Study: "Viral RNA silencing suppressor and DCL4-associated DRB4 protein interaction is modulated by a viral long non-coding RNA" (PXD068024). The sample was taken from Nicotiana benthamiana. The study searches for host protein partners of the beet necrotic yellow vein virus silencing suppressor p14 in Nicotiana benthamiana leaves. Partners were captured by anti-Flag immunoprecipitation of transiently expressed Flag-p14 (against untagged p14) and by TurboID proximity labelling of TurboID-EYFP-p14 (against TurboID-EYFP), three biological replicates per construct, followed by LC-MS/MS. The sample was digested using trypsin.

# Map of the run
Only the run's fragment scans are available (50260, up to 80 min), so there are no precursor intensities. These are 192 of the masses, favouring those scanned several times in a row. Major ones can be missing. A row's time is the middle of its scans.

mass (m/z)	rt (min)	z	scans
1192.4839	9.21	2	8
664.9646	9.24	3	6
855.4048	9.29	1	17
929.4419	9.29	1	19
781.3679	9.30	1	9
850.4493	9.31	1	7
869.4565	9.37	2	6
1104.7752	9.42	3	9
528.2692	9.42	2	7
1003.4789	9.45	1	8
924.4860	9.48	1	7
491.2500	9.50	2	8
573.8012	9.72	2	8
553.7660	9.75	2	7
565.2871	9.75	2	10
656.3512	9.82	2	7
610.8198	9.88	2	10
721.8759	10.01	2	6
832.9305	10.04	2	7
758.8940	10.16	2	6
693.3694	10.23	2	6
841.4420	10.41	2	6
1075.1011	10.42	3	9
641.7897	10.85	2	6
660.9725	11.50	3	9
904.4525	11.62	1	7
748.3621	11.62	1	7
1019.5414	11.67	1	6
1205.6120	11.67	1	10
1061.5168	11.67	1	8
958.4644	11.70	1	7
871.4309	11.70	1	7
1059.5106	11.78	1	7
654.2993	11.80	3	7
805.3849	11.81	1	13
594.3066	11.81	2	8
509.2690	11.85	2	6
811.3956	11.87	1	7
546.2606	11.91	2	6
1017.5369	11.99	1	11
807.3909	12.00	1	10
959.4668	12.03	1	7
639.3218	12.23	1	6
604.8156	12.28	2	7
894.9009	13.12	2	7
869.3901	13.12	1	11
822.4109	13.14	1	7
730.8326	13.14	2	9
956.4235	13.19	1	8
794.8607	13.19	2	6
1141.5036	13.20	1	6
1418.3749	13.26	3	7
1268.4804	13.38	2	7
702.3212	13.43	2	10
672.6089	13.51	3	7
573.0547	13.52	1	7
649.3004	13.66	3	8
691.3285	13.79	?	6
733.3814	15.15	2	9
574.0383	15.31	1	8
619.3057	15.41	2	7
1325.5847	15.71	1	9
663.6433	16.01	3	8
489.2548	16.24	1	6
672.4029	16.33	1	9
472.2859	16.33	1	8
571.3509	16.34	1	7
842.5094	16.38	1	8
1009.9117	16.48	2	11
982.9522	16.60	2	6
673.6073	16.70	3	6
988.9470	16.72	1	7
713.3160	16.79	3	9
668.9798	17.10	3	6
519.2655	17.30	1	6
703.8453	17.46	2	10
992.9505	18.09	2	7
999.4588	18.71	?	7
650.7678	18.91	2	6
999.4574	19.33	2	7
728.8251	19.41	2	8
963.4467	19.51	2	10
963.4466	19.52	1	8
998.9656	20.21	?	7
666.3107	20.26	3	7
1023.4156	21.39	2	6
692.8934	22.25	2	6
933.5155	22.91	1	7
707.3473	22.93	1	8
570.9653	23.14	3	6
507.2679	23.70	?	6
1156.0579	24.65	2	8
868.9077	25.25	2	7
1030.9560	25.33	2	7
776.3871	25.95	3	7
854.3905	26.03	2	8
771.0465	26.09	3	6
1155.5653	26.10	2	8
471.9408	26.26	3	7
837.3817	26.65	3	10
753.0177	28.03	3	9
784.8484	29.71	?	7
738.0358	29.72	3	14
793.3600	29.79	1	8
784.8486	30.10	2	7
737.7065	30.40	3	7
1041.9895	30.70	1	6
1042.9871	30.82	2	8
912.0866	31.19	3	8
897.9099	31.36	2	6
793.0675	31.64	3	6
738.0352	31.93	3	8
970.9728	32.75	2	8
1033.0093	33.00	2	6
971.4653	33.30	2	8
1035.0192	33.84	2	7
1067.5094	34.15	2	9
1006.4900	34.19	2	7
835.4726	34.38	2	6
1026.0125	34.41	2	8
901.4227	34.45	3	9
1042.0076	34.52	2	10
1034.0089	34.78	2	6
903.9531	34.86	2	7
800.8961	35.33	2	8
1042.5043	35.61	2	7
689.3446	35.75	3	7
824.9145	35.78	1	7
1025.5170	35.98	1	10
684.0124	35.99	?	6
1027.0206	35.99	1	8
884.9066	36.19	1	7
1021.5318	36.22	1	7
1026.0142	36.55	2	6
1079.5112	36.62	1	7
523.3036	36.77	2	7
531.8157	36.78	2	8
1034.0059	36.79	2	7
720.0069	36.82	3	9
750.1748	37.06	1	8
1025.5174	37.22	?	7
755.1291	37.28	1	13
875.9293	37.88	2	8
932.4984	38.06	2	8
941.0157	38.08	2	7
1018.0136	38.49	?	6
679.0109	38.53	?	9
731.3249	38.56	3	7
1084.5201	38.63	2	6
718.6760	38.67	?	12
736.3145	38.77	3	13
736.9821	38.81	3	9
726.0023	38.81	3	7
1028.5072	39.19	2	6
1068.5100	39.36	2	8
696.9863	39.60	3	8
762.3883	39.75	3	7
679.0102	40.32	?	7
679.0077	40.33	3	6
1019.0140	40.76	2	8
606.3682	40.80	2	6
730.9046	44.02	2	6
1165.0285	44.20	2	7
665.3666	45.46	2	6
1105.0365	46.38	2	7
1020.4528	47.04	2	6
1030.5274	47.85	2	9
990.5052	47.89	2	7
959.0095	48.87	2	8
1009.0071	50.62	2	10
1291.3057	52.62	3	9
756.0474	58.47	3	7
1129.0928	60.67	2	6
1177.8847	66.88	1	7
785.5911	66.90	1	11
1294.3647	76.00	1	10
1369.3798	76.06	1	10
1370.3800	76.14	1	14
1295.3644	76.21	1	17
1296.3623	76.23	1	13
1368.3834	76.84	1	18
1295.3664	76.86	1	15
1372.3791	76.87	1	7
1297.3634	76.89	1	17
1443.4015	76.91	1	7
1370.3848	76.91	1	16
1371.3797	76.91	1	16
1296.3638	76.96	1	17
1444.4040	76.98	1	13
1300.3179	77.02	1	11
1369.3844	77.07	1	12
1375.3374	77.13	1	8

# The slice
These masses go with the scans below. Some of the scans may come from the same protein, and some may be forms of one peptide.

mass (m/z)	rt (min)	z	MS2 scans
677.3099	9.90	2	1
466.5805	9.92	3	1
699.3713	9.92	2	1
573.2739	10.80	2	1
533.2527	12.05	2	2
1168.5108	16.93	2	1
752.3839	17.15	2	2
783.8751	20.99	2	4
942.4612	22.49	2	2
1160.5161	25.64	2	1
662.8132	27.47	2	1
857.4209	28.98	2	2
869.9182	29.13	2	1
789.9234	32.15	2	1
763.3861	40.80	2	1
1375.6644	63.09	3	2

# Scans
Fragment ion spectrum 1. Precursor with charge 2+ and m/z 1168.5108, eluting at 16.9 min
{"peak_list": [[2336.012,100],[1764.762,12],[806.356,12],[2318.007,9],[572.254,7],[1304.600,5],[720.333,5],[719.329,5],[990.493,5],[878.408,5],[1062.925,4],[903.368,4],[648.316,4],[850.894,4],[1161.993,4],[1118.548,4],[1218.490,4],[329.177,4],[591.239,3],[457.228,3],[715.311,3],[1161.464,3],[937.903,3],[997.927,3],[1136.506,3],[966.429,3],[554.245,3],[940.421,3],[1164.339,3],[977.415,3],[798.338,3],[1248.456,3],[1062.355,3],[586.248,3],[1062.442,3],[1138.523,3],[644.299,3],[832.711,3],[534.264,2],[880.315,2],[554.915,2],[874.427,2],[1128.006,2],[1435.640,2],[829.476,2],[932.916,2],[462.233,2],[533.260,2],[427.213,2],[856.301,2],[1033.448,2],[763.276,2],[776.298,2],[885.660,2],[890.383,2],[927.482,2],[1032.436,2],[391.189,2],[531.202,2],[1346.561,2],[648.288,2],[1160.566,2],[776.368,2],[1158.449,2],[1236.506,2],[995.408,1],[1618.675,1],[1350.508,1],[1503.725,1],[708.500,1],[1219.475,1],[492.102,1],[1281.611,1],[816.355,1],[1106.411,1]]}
Putative IDs: {"LVEDDPM[Oxidation]SEGEQIASADAASER": 0.99}
Annotation: y3+ 391.189, y4+ 462.233, y5+ 533.260, y6+ 648.288, y7+ 719.329, y8+ 806.356, y10+ 990.493, y11+ 1118.548, y13+ 1304.600, y17+ 1764.762, y18++ 940.421, y19++ 997.927, y20++ 1062.442, b4+ 457.228, b5+ 572.254, b7+ 816.355, b8+ 903.368, b9+ 1032.436, b11+ 1218.490, b12+ 1346.561, y13-NH3++ 644.299, b5-H2O+ 554.245, b7-H2O+ 798.338, p+ 2336.012, b9+ iso1 1033.448

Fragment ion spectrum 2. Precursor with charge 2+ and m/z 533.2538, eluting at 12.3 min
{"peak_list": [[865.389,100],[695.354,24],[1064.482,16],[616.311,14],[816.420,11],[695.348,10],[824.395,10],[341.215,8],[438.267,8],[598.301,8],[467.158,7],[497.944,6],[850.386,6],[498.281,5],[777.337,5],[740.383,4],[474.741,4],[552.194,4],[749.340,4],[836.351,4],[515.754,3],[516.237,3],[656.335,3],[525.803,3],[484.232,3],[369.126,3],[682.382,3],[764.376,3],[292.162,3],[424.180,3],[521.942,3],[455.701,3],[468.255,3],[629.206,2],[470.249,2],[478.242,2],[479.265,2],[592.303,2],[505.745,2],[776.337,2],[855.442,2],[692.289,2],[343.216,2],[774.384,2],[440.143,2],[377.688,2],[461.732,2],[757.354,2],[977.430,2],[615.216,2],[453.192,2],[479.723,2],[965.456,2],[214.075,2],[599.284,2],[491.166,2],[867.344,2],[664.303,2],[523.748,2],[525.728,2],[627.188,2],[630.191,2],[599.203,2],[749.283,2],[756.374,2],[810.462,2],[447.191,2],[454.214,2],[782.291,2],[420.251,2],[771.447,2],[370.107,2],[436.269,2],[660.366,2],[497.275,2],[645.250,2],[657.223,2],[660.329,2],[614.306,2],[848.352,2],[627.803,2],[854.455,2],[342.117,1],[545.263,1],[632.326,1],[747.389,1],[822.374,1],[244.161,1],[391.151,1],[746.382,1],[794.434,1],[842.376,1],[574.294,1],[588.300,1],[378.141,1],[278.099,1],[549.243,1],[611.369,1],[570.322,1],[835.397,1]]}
Putative IDs: {"TVPKDFQC[Carbamidomethyl]A": 0.75}
Annotation: y3+ 378.141, y7+ 865.389, b7+ 816.420, y7-NH3+ 848.352, b8-H2O++ 479.723, internal-PKDFQ 616.311, internal-PKDFQC[Carbamidomethyl] 776.337

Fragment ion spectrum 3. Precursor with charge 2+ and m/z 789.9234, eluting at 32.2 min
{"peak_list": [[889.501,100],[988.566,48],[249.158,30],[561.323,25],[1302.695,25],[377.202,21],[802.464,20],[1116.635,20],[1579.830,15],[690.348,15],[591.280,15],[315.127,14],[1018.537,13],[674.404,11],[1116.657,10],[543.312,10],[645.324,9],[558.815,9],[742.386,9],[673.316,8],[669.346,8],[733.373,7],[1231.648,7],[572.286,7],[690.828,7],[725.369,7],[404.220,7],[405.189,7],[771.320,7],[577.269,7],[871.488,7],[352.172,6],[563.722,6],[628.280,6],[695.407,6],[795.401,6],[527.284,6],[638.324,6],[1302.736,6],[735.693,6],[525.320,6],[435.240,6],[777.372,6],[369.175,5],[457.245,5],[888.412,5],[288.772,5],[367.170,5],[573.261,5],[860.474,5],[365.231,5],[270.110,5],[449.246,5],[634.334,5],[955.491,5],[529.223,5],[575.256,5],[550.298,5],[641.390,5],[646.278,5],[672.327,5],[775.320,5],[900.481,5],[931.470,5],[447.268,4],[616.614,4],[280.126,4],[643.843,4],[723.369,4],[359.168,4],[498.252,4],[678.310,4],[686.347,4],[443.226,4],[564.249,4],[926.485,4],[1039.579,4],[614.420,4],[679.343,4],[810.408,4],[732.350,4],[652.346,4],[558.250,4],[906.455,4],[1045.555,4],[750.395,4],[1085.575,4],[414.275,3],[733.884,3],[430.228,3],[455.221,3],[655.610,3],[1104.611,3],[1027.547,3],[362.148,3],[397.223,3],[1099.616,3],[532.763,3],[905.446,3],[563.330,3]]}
Putative IDs: {"IYADQVSQLLATEK": 0.99}
Annotation: y3+ 377.202, y5+ 561.323, y6+ 674.404, y7+ 802.464, y8+ 889.501, y9+ 988.566, y10+ 1116.635, y10++ 558.815, y11+ 1231.648, y12+ 1302.695, y13++ 733.373, b5+ 591.280, b6+ 690.348, b7+ 777.372, b8+ 905.446, b9+ 1018.537, y4-H2O+ 430.228, y5-H2O+ 543.312, y8-H2O+ 871.488, y10-NH3+ 1099.616, y10-NH3++ 550.298, b5-H2O+ 573.261, b6-H2O+ 672.327, b6-NH3+ 673.316, b8-NH3+ 888.412, a2+ 249.158, internal-ADQ 315.127, internal-QVSQ 443.226

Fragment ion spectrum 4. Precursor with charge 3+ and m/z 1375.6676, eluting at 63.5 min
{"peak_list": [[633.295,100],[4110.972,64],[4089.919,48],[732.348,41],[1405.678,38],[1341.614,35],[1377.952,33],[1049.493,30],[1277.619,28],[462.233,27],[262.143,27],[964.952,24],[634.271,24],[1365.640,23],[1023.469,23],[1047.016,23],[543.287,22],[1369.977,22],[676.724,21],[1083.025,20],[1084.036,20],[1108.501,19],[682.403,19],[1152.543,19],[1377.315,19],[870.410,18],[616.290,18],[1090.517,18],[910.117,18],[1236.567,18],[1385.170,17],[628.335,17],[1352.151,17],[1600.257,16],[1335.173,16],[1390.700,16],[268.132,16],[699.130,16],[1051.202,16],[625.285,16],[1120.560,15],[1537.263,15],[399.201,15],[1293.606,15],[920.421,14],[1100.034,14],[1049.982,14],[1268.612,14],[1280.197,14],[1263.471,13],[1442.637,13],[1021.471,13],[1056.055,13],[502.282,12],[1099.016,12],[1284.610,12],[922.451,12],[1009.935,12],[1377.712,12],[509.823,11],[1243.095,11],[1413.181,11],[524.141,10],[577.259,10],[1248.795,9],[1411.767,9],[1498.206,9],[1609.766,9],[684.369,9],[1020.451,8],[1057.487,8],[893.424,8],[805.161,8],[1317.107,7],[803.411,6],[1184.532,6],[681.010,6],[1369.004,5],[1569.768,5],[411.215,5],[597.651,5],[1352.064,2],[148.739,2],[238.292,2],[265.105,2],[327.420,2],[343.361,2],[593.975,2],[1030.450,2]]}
Putative IDs: unidentified

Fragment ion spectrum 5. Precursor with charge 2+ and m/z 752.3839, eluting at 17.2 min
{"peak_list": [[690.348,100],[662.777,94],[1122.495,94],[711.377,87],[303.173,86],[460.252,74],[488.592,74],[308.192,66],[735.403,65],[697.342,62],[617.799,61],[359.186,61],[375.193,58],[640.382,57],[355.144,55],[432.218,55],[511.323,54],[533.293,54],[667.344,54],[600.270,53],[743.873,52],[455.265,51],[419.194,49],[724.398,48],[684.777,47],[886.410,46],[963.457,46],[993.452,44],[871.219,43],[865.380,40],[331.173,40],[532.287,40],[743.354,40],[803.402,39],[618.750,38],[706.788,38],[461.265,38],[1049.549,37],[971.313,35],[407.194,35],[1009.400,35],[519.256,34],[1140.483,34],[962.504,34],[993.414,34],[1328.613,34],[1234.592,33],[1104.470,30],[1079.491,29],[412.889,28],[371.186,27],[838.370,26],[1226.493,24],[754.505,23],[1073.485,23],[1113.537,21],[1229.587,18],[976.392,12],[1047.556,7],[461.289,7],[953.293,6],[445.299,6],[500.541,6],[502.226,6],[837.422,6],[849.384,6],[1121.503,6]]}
Putative IDs: {"VGLIQQNMTSEQR": 0.99}
Annotation: y2+ 303.173, y3+ 432.218, y4+ 519.256, y7+ 865.380, y8+ 993.452, y9+ 1121.503, y10+ 1234.592, y10++ 617.799, b5+ 511.323, y4-NH3+ 502.226, y9-NH3+ 1104.470, b7-H2O+ 735.403, p-NH3++ 743.873

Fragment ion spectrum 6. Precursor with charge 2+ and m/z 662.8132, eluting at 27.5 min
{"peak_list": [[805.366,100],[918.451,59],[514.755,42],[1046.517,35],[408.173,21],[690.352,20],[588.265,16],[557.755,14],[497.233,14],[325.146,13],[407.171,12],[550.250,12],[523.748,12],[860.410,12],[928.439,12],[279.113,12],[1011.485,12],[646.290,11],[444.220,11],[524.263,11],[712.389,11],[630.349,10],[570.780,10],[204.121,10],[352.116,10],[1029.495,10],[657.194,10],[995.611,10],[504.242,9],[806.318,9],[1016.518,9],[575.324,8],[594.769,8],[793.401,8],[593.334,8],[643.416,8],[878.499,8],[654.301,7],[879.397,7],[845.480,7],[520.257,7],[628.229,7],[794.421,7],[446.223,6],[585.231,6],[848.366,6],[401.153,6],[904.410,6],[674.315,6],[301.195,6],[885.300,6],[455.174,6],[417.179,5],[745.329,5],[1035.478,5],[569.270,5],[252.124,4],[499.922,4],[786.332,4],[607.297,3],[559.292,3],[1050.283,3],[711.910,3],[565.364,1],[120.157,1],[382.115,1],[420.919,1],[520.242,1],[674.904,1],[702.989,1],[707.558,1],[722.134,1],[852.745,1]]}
Putative IDs: {"FMQIDDLESAR": 0.99}
Annotation: y5+ 575.324, y6+ 690.352, y7+ 805.366, y8+ 918.451, y9+ 1046.517, b2+ 279.113, b3+ 407.171, b4+ 520.257, y4-H2O+ 444.220, y9-NH3+ 1029.495, y9-H2O++ 514.755, p-NH3++ 654.301

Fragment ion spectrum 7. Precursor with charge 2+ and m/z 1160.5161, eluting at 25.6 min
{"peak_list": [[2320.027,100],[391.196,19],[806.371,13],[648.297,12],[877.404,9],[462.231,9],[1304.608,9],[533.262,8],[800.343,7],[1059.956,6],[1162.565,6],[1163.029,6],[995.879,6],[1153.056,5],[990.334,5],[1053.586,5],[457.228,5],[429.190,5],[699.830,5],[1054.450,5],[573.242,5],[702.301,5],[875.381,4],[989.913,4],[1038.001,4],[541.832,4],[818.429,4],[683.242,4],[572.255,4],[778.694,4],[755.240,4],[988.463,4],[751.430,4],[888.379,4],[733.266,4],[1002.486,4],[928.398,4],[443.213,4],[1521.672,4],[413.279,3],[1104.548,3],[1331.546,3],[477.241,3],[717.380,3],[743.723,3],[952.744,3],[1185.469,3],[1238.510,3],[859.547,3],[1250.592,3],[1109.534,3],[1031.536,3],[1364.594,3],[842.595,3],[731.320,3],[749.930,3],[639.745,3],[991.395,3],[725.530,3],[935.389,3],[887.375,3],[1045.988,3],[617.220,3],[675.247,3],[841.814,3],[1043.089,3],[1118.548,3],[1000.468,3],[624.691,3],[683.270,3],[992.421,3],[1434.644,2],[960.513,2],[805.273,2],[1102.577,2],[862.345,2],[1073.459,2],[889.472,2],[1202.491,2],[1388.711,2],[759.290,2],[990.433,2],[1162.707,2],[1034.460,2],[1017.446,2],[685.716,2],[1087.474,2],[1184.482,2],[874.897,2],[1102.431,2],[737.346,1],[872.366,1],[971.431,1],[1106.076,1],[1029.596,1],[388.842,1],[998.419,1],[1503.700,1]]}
Relative to scan 1, this peptide measures about 15.99 Da lighter. Recurring here: scan 1's b5+, y3+, y4+, y5+, y6+, y8+, y11+ and y13+. Shifted by that mass, divided by the ion's charge: that scan's b8+ to 887.375, b11+ to 1202.491, y19++ to 989.913, y20++ to 1054.450.
Putative IDs: {"LVEDDPMSEGEQIASADAASER": 0.99}
Annotation: y3+ 391.196, y4+ 462.231, y5+ 533.262, y6+ 648.297, y8+ 806.371, y9+ 877.404, y11+ 1118.548, y13+ 1304.608, y17++ 874.897, y19++ 989.913, y20++ 1054.450, b4+ 457.228, b5+ 572.255, b7+ 800.343, b8+ 887.375, b10+ 1073.459, b11+ 1202.491, y7-NH3+ 702.301, b9-H2O+ 998.419, b11-H2O+ 1184.482, p+ 2320.027

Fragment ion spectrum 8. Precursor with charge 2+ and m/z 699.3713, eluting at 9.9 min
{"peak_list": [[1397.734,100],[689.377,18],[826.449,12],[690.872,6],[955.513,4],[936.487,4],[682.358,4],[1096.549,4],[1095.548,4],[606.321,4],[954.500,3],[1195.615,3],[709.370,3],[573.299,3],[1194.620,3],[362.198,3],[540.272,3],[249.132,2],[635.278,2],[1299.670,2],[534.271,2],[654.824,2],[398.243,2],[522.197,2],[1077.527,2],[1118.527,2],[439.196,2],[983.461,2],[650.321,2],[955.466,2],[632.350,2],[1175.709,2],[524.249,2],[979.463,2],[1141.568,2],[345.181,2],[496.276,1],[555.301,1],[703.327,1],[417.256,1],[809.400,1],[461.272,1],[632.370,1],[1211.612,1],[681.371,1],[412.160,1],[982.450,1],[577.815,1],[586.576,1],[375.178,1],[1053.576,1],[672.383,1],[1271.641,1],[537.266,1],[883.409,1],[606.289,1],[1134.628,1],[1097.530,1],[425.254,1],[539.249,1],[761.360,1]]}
Putative IDs: {"VSGTVQHGESLVGK": 0.99}
Annotation: y6+ 632.370, y7+ 689.377, y8+ 826.449, y9+ 954.500, y10+ 1053.576, y11++ 577.815, y12++ 606.321, b4+ 345.181, b7+ 709.370, b10+ 982.450, b11+ 1095.548, b12+ 1194.620, y8-NH3+ 809.400, y9-H2O+ 936.487, b8-NH3++ 375.178, b11-H2O+ 1077.527, a7+ 681.371, p-NH3++ 690.872, b11+ iso1 1096.549, b12+ iso1 1195.615

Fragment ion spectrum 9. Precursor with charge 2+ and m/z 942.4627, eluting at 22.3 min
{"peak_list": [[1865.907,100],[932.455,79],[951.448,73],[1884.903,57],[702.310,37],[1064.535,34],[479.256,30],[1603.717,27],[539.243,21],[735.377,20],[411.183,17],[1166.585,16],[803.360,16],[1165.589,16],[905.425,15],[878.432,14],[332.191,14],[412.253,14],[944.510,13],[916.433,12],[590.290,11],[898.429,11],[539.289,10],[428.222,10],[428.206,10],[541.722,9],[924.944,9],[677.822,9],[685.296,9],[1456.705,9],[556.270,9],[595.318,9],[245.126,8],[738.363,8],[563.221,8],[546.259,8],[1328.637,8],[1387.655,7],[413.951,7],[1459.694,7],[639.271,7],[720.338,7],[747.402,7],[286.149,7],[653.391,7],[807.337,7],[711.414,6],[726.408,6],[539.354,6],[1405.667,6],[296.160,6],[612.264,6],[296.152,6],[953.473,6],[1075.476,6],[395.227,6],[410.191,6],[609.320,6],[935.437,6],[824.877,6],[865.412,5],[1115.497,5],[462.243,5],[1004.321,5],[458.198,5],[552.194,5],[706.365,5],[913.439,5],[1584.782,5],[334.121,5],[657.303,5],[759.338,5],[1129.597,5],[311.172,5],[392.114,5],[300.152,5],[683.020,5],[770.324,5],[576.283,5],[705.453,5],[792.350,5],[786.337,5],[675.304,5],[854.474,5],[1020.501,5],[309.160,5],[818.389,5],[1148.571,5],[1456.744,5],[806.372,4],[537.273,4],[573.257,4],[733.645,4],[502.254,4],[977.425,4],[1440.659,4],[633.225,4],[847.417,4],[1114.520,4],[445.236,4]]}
Putative IDs: {"QLADQYTLSEQQFANK": 0.99}
Annotation: y3+ 332.191, y4+ 479.256, y6+ 735.377, y8+ 951.448, y9+ 1064.535, y10+ 1165.589, y11+ 1328.637, y12+ 1456.705, y15++ 878.432, b4+ 428.206, b5+ 556.270, b9+ 1020.501, b12+ 1405.667, y4-NH3+ 462.243, y5-NH3+ 590.290, y10-NH3+ 1148.571, y12-NH3++ 720.338, b3-NH3+ 296.160, b4-NH3+ 411.183, b5-NH3+ 539.243, b6-NH3+ 702.310, b7-NH3+ 803.360, b8-NH3+ 916.433, b12-H2O+ 1387.655, y10+ iso1 1166.585

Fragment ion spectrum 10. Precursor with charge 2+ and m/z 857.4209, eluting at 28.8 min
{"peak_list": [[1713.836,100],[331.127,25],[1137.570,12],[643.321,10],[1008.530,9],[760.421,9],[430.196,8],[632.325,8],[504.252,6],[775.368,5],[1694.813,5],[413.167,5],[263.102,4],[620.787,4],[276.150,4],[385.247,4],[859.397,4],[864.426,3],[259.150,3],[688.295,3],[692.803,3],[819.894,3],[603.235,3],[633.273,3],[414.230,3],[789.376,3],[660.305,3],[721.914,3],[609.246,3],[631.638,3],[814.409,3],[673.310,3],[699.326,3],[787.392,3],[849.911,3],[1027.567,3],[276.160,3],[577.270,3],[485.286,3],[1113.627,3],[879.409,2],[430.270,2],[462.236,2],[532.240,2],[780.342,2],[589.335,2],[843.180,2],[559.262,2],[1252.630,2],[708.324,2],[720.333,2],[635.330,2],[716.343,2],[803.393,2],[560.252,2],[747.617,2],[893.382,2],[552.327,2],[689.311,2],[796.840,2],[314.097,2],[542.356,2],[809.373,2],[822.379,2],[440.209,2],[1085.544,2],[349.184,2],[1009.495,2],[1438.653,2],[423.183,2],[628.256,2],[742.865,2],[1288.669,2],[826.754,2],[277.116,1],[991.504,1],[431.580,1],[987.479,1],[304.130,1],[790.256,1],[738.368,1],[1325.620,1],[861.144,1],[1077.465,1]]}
Putative IDs: {"SNEVFETFKQDIEK": 0.99}
Annotation: y2+ 276.160, y5+ 632.325, y6+ 760.421, y8+ 1008.530, y9+ 1137.570, b3+ 331.127, b4+ 430.196, b5+ 577.270, b11+ 1325.620, y8-NH3+ 991.504, b3-NH3+ 314.097, b4-NH3+ 413.167, b5-H2O+ 559.262, b6-H2O+ 688.295, b13-H2O++ 775.368, p+ 1713.836

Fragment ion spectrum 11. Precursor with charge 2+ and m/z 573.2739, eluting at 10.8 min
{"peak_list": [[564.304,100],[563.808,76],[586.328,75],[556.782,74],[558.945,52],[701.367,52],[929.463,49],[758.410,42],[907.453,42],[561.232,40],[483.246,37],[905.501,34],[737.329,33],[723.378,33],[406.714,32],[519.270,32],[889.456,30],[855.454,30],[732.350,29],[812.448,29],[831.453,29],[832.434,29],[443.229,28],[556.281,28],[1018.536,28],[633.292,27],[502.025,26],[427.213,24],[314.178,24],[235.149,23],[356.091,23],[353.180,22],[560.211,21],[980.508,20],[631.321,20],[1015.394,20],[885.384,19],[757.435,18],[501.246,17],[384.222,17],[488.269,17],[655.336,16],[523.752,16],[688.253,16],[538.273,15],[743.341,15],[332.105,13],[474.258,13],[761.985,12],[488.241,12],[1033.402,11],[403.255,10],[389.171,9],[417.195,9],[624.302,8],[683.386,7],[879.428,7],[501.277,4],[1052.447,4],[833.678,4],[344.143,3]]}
Putative IDs: {"SEDIDPTVNR": 0.90}
Annotation: y5+ 586.328, y6+ 701.367, y8+ 929.463, b3+ 332.105, b5+ 560.211

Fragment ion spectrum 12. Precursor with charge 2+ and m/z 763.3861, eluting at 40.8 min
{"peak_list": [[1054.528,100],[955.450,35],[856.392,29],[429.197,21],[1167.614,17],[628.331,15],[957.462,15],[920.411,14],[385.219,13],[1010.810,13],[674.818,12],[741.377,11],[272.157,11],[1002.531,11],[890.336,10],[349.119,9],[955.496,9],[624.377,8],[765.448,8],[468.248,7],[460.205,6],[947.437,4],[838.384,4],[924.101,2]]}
Putative IDs: {"GDSVIVVDNFFTGR": 0.90}
Annotation: y7+ 856.392, y8+ 955.450, y9+ 1054.528, y10+ 1167.614, y7-H2O+ 838.384

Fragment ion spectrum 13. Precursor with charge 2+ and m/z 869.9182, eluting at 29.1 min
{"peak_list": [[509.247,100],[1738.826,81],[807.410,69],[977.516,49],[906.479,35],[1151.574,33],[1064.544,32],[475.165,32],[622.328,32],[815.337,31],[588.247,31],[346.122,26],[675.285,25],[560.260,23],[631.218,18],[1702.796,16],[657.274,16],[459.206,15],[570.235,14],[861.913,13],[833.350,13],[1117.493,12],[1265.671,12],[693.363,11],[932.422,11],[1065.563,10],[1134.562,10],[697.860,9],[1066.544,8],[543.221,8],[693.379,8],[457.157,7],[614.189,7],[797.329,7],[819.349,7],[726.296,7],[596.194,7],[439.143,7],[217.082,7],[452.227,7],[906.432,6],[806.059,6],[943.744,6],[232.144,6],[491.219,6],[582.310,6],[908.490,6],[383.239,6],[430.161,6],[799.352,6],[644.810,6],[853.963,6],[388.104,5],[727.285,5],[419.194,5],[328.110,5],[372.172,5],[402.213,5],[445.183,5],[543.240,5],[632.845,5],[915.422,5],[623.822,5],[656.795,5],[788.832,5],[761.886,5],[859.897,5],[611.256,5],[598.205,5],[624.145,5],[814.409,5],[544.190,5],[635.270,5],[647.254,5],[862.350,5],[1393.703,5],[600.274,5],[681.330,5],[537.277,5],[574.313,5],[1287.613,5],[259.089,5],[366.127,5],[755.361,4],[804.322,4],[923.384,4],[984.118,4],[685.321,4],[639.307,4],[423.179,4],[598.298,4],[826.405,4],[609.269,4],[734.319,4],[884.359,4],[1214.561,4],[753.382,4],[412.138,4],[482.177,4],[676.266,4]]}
Putative IDs: {"SEEELSSAVNALGGYGR": 0.99}
Annotation: y2+ 232.144, y4+ 452.227, y5+ 509.247, y6+ 622.328, y7+ 693.363, y8+ 807.410, y9+ 906.479, y10+ 977.516, y11+ 1064.544, y12+ 1151.574, y13++ 632.845, y14+ 1393.703, y15++ 761.886, y16++ 826.405, b2+ 217.082, b3+ 346.122, b4+ 475.165, b5+ 588.247, b6+ 675.285, b8+ 833.350, b9+ 932.422, b11+ 1117.493, b13+ 1287.613, y12-NH3+ 1134.562, y13-H2O++ 623.822, b3-H2O+ 328.110, b4-H2O+ 457.157, b5-H2O+ 570.235, b6-H2O+ 657.274, b8-H2O+ 815.337, a5+ 560.260, p+ 1738.826, internal-EELS 459.206

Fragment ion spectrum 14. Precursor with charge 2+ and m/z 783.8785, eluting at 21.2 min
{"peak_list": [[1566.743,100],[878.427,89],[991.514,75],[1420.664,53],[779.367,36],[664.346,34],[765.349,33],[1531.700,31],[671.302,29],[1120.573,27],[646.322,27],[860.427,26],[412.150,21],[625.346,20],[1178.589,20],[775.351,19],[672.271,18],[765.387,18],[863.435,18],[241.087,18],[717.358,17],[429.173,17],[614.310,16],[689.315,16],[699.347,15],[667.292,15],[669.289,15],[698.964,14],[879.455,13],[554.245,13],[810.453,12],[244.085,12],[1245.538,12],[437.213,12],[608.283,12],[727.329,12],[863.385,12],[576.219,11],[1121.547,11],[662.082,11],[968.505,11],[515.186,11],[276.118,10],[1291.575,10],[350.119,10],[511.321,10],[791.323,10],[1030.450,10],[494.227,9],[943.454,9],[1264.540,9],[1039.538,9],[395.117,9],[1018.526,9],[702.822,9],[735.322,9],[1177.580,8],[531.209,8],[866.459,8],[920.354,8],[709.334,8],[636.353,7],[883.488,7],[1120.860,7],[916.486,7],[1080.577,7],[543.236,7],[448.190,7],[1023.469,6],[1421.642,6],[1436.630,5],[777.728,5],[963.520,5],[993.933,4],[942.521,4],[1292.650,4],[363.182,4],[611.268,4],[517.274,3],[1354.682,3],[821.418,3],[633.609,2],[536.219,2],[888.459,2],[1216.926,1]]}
Putative IDs: no peptide assigned

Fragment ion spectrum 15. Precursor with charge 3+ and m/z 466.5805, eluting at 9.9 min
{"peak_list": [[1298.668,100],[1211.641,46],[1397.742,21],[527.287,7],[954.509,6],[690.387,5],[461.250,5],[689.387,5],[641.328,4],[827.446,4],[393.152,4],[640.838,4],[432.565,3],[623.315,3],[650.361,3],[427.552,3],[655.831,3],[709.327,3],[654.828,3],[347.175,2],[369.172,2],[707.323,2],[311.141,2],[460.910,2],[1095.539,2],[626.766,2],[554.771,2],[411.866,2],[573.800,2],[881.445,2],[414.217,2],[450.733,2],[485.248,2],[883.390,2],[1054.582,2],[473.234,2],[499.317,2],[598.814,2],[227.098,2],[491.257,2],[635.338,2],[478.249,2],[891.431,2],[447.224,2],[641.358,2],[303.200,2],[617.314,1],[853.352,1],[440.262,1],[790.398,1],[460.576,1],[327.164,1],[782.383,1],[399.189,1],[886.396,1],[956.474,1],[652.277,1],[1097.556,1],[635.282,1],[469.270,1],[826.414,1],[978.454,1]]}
The same neutral mass as scan 8, in a different charge state and at about the same time. Shared peaks include scan 8's b11+, y7+ and y9+.
Putative IDs: {"VSGTVQHGESLVGK": 0.90}
Annotation: y3+ 303.200, y7+ 689.387, y9+ 954.509, y10++ 527.287, y12+ 1211.641, y13+ 1298.668, b11+ 1095.539, y13-H2O++ 640.838, y13-NH3++ 641.328, b4-H2O+ 327.164, b13-H2O++ 617.314, p-H2O+++ 460.576, p-NH3+++ 460.910, p+ 1397.742

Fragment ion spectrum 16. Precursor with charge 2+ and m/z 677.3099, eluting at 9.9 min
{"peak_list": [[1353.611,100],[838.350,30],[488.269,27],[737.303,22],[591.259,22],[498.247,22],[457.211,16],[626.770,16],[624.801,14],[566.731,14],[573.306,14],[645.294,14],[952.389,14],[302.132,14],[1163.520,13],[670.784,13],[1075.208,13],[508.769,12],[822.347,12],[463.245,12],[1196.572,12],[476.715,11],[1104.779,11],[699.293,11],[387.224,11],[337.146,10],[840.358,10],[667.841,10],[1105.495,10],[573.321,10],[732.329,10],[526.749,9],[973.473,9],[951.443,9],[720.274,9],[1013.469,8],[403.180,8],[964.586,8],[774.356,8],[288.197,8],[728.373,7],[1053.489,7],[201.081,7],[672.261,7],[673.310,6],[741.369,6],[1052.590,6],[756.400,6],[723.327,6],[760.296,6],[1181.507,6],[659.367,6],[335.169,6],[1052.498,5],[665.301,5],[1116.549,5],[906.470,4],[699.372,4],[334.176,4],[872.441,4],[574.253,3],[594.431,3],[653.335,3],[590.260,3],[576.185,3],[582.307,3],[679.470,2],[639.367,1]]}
Putative IDs: {"TAETLTM[Oxidation]DYHR": 0.99}
Annotation: y4+ 590.260, y5+ 737.303, y6+ 838.350, y7+ 951.443, y8+ 1052.498, y8++ 526.749, y9+ 1181.507, y9++ 591.259, b3+ 302.132, b4+ 403.180, y5-NH3+ 720.274, y9-H2O+ 1163.520, b5-H2O+ 498.247, p+ 1353.611

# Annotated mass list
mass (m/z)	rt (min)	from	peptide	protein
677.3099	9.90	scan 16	TAETLTM[Oxidation]DYHR	UDP-glucuronate decarboxylase (A0A1U7WP76)
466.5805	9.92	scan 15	VSGTVQHGESLVGK	Neurofilament heavy polypeptide isoform X1 (A0A1U7Y487)
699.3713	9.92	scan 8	VSGTVQHGESLVGK	Neurofilament heavy polypeptide isoform X1 (A0A1U7Y487)
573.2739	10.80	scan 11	SEDIDPTVNR	Neurofilament heavy polypeptide isoform X1 (A0A1U7Y487)
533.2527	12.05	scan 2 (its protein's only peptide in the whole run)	TVPKDFQC[Carbamidomethyl]A (uncertain)	14 kDa proline-rich protein DC2.15-like (A0A1U7YI39), if the peptide is right (rests on one peptide)
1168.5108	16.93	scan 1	LVEDDPM[Oxidation]SEGEQIASADAASER	Neurofilament heavy polypeptide isoform X1 (A0A1U7Y487)
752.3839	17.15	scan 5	VGLIQQNMTSEQR	Protein translocase subunit SecA (A0A1U7VBM7)
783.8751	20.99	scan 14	unknown	-
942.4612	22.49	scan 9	QLADQYTLSEQQFANK	Beta-taxilin (A0A1U7Y7A5)
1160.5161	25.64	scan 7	LVEDDPMSEGEQIASADAASER	Neurofilament heavy polypeptide isoform X1 (A0A1U7Y487)
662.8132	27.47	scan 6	FMQIDDLESAR	phosphoribosylaminoimidazole carboxylase (A0A1U7UXY1)
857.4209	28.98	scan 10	SNEVFETFKQDIEK	Beta-taxilin (A0A1U7Y7A5)
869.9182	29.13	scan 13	SEEELSSAVNALGGYGR	phosphoribosylaminoimidazole carboxylase (A0A1U7UXY1)
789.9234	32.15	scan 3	IYADQVSQLLATEK	Beta-taxilin (A0A1U7Y7A5)
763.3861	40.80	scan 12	GDSVIVVDNFFTGR	UDP-glucuronate decarboxylase (A0A1U7WP76)
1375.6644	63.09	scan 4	unknown	-

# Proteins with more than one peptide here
- Scans 1, 7, 8, 11 and 15: 3 peptides of Neurofilament heavy polypeptide isoform X1 (LOC104245078, A0A1U7Y487, Nicotiana sylvestris). These scans cover residues 315-324, 657-670 and 718-739 of its 935 residues.
- Scans 3, 9 and 10: 3 peptides of Beta-taxilin (LOC104245122, A0A1U7Y7A5, Nicotiana sylvestris). These scans cover residues 237-252, 283-296 and 319-332 of its 408 residues.
- Scans 6 and 13: 2 peptides of phosphoribosylaminoimidazole carboxylase (LOC104210402, A0A1U7UXY1, Nicotiana sylvestris). These scans cover residues 198-208 and 237-253 of its 635 residues.
- Scans 12 and 16: 2 peptides of UDP-glucuronate decarboxylase (LOC104228352, A0A1U7WP76, Nicotiana sylvestris). These scans cover residues 149-162 and 274-284 of its 446 residues.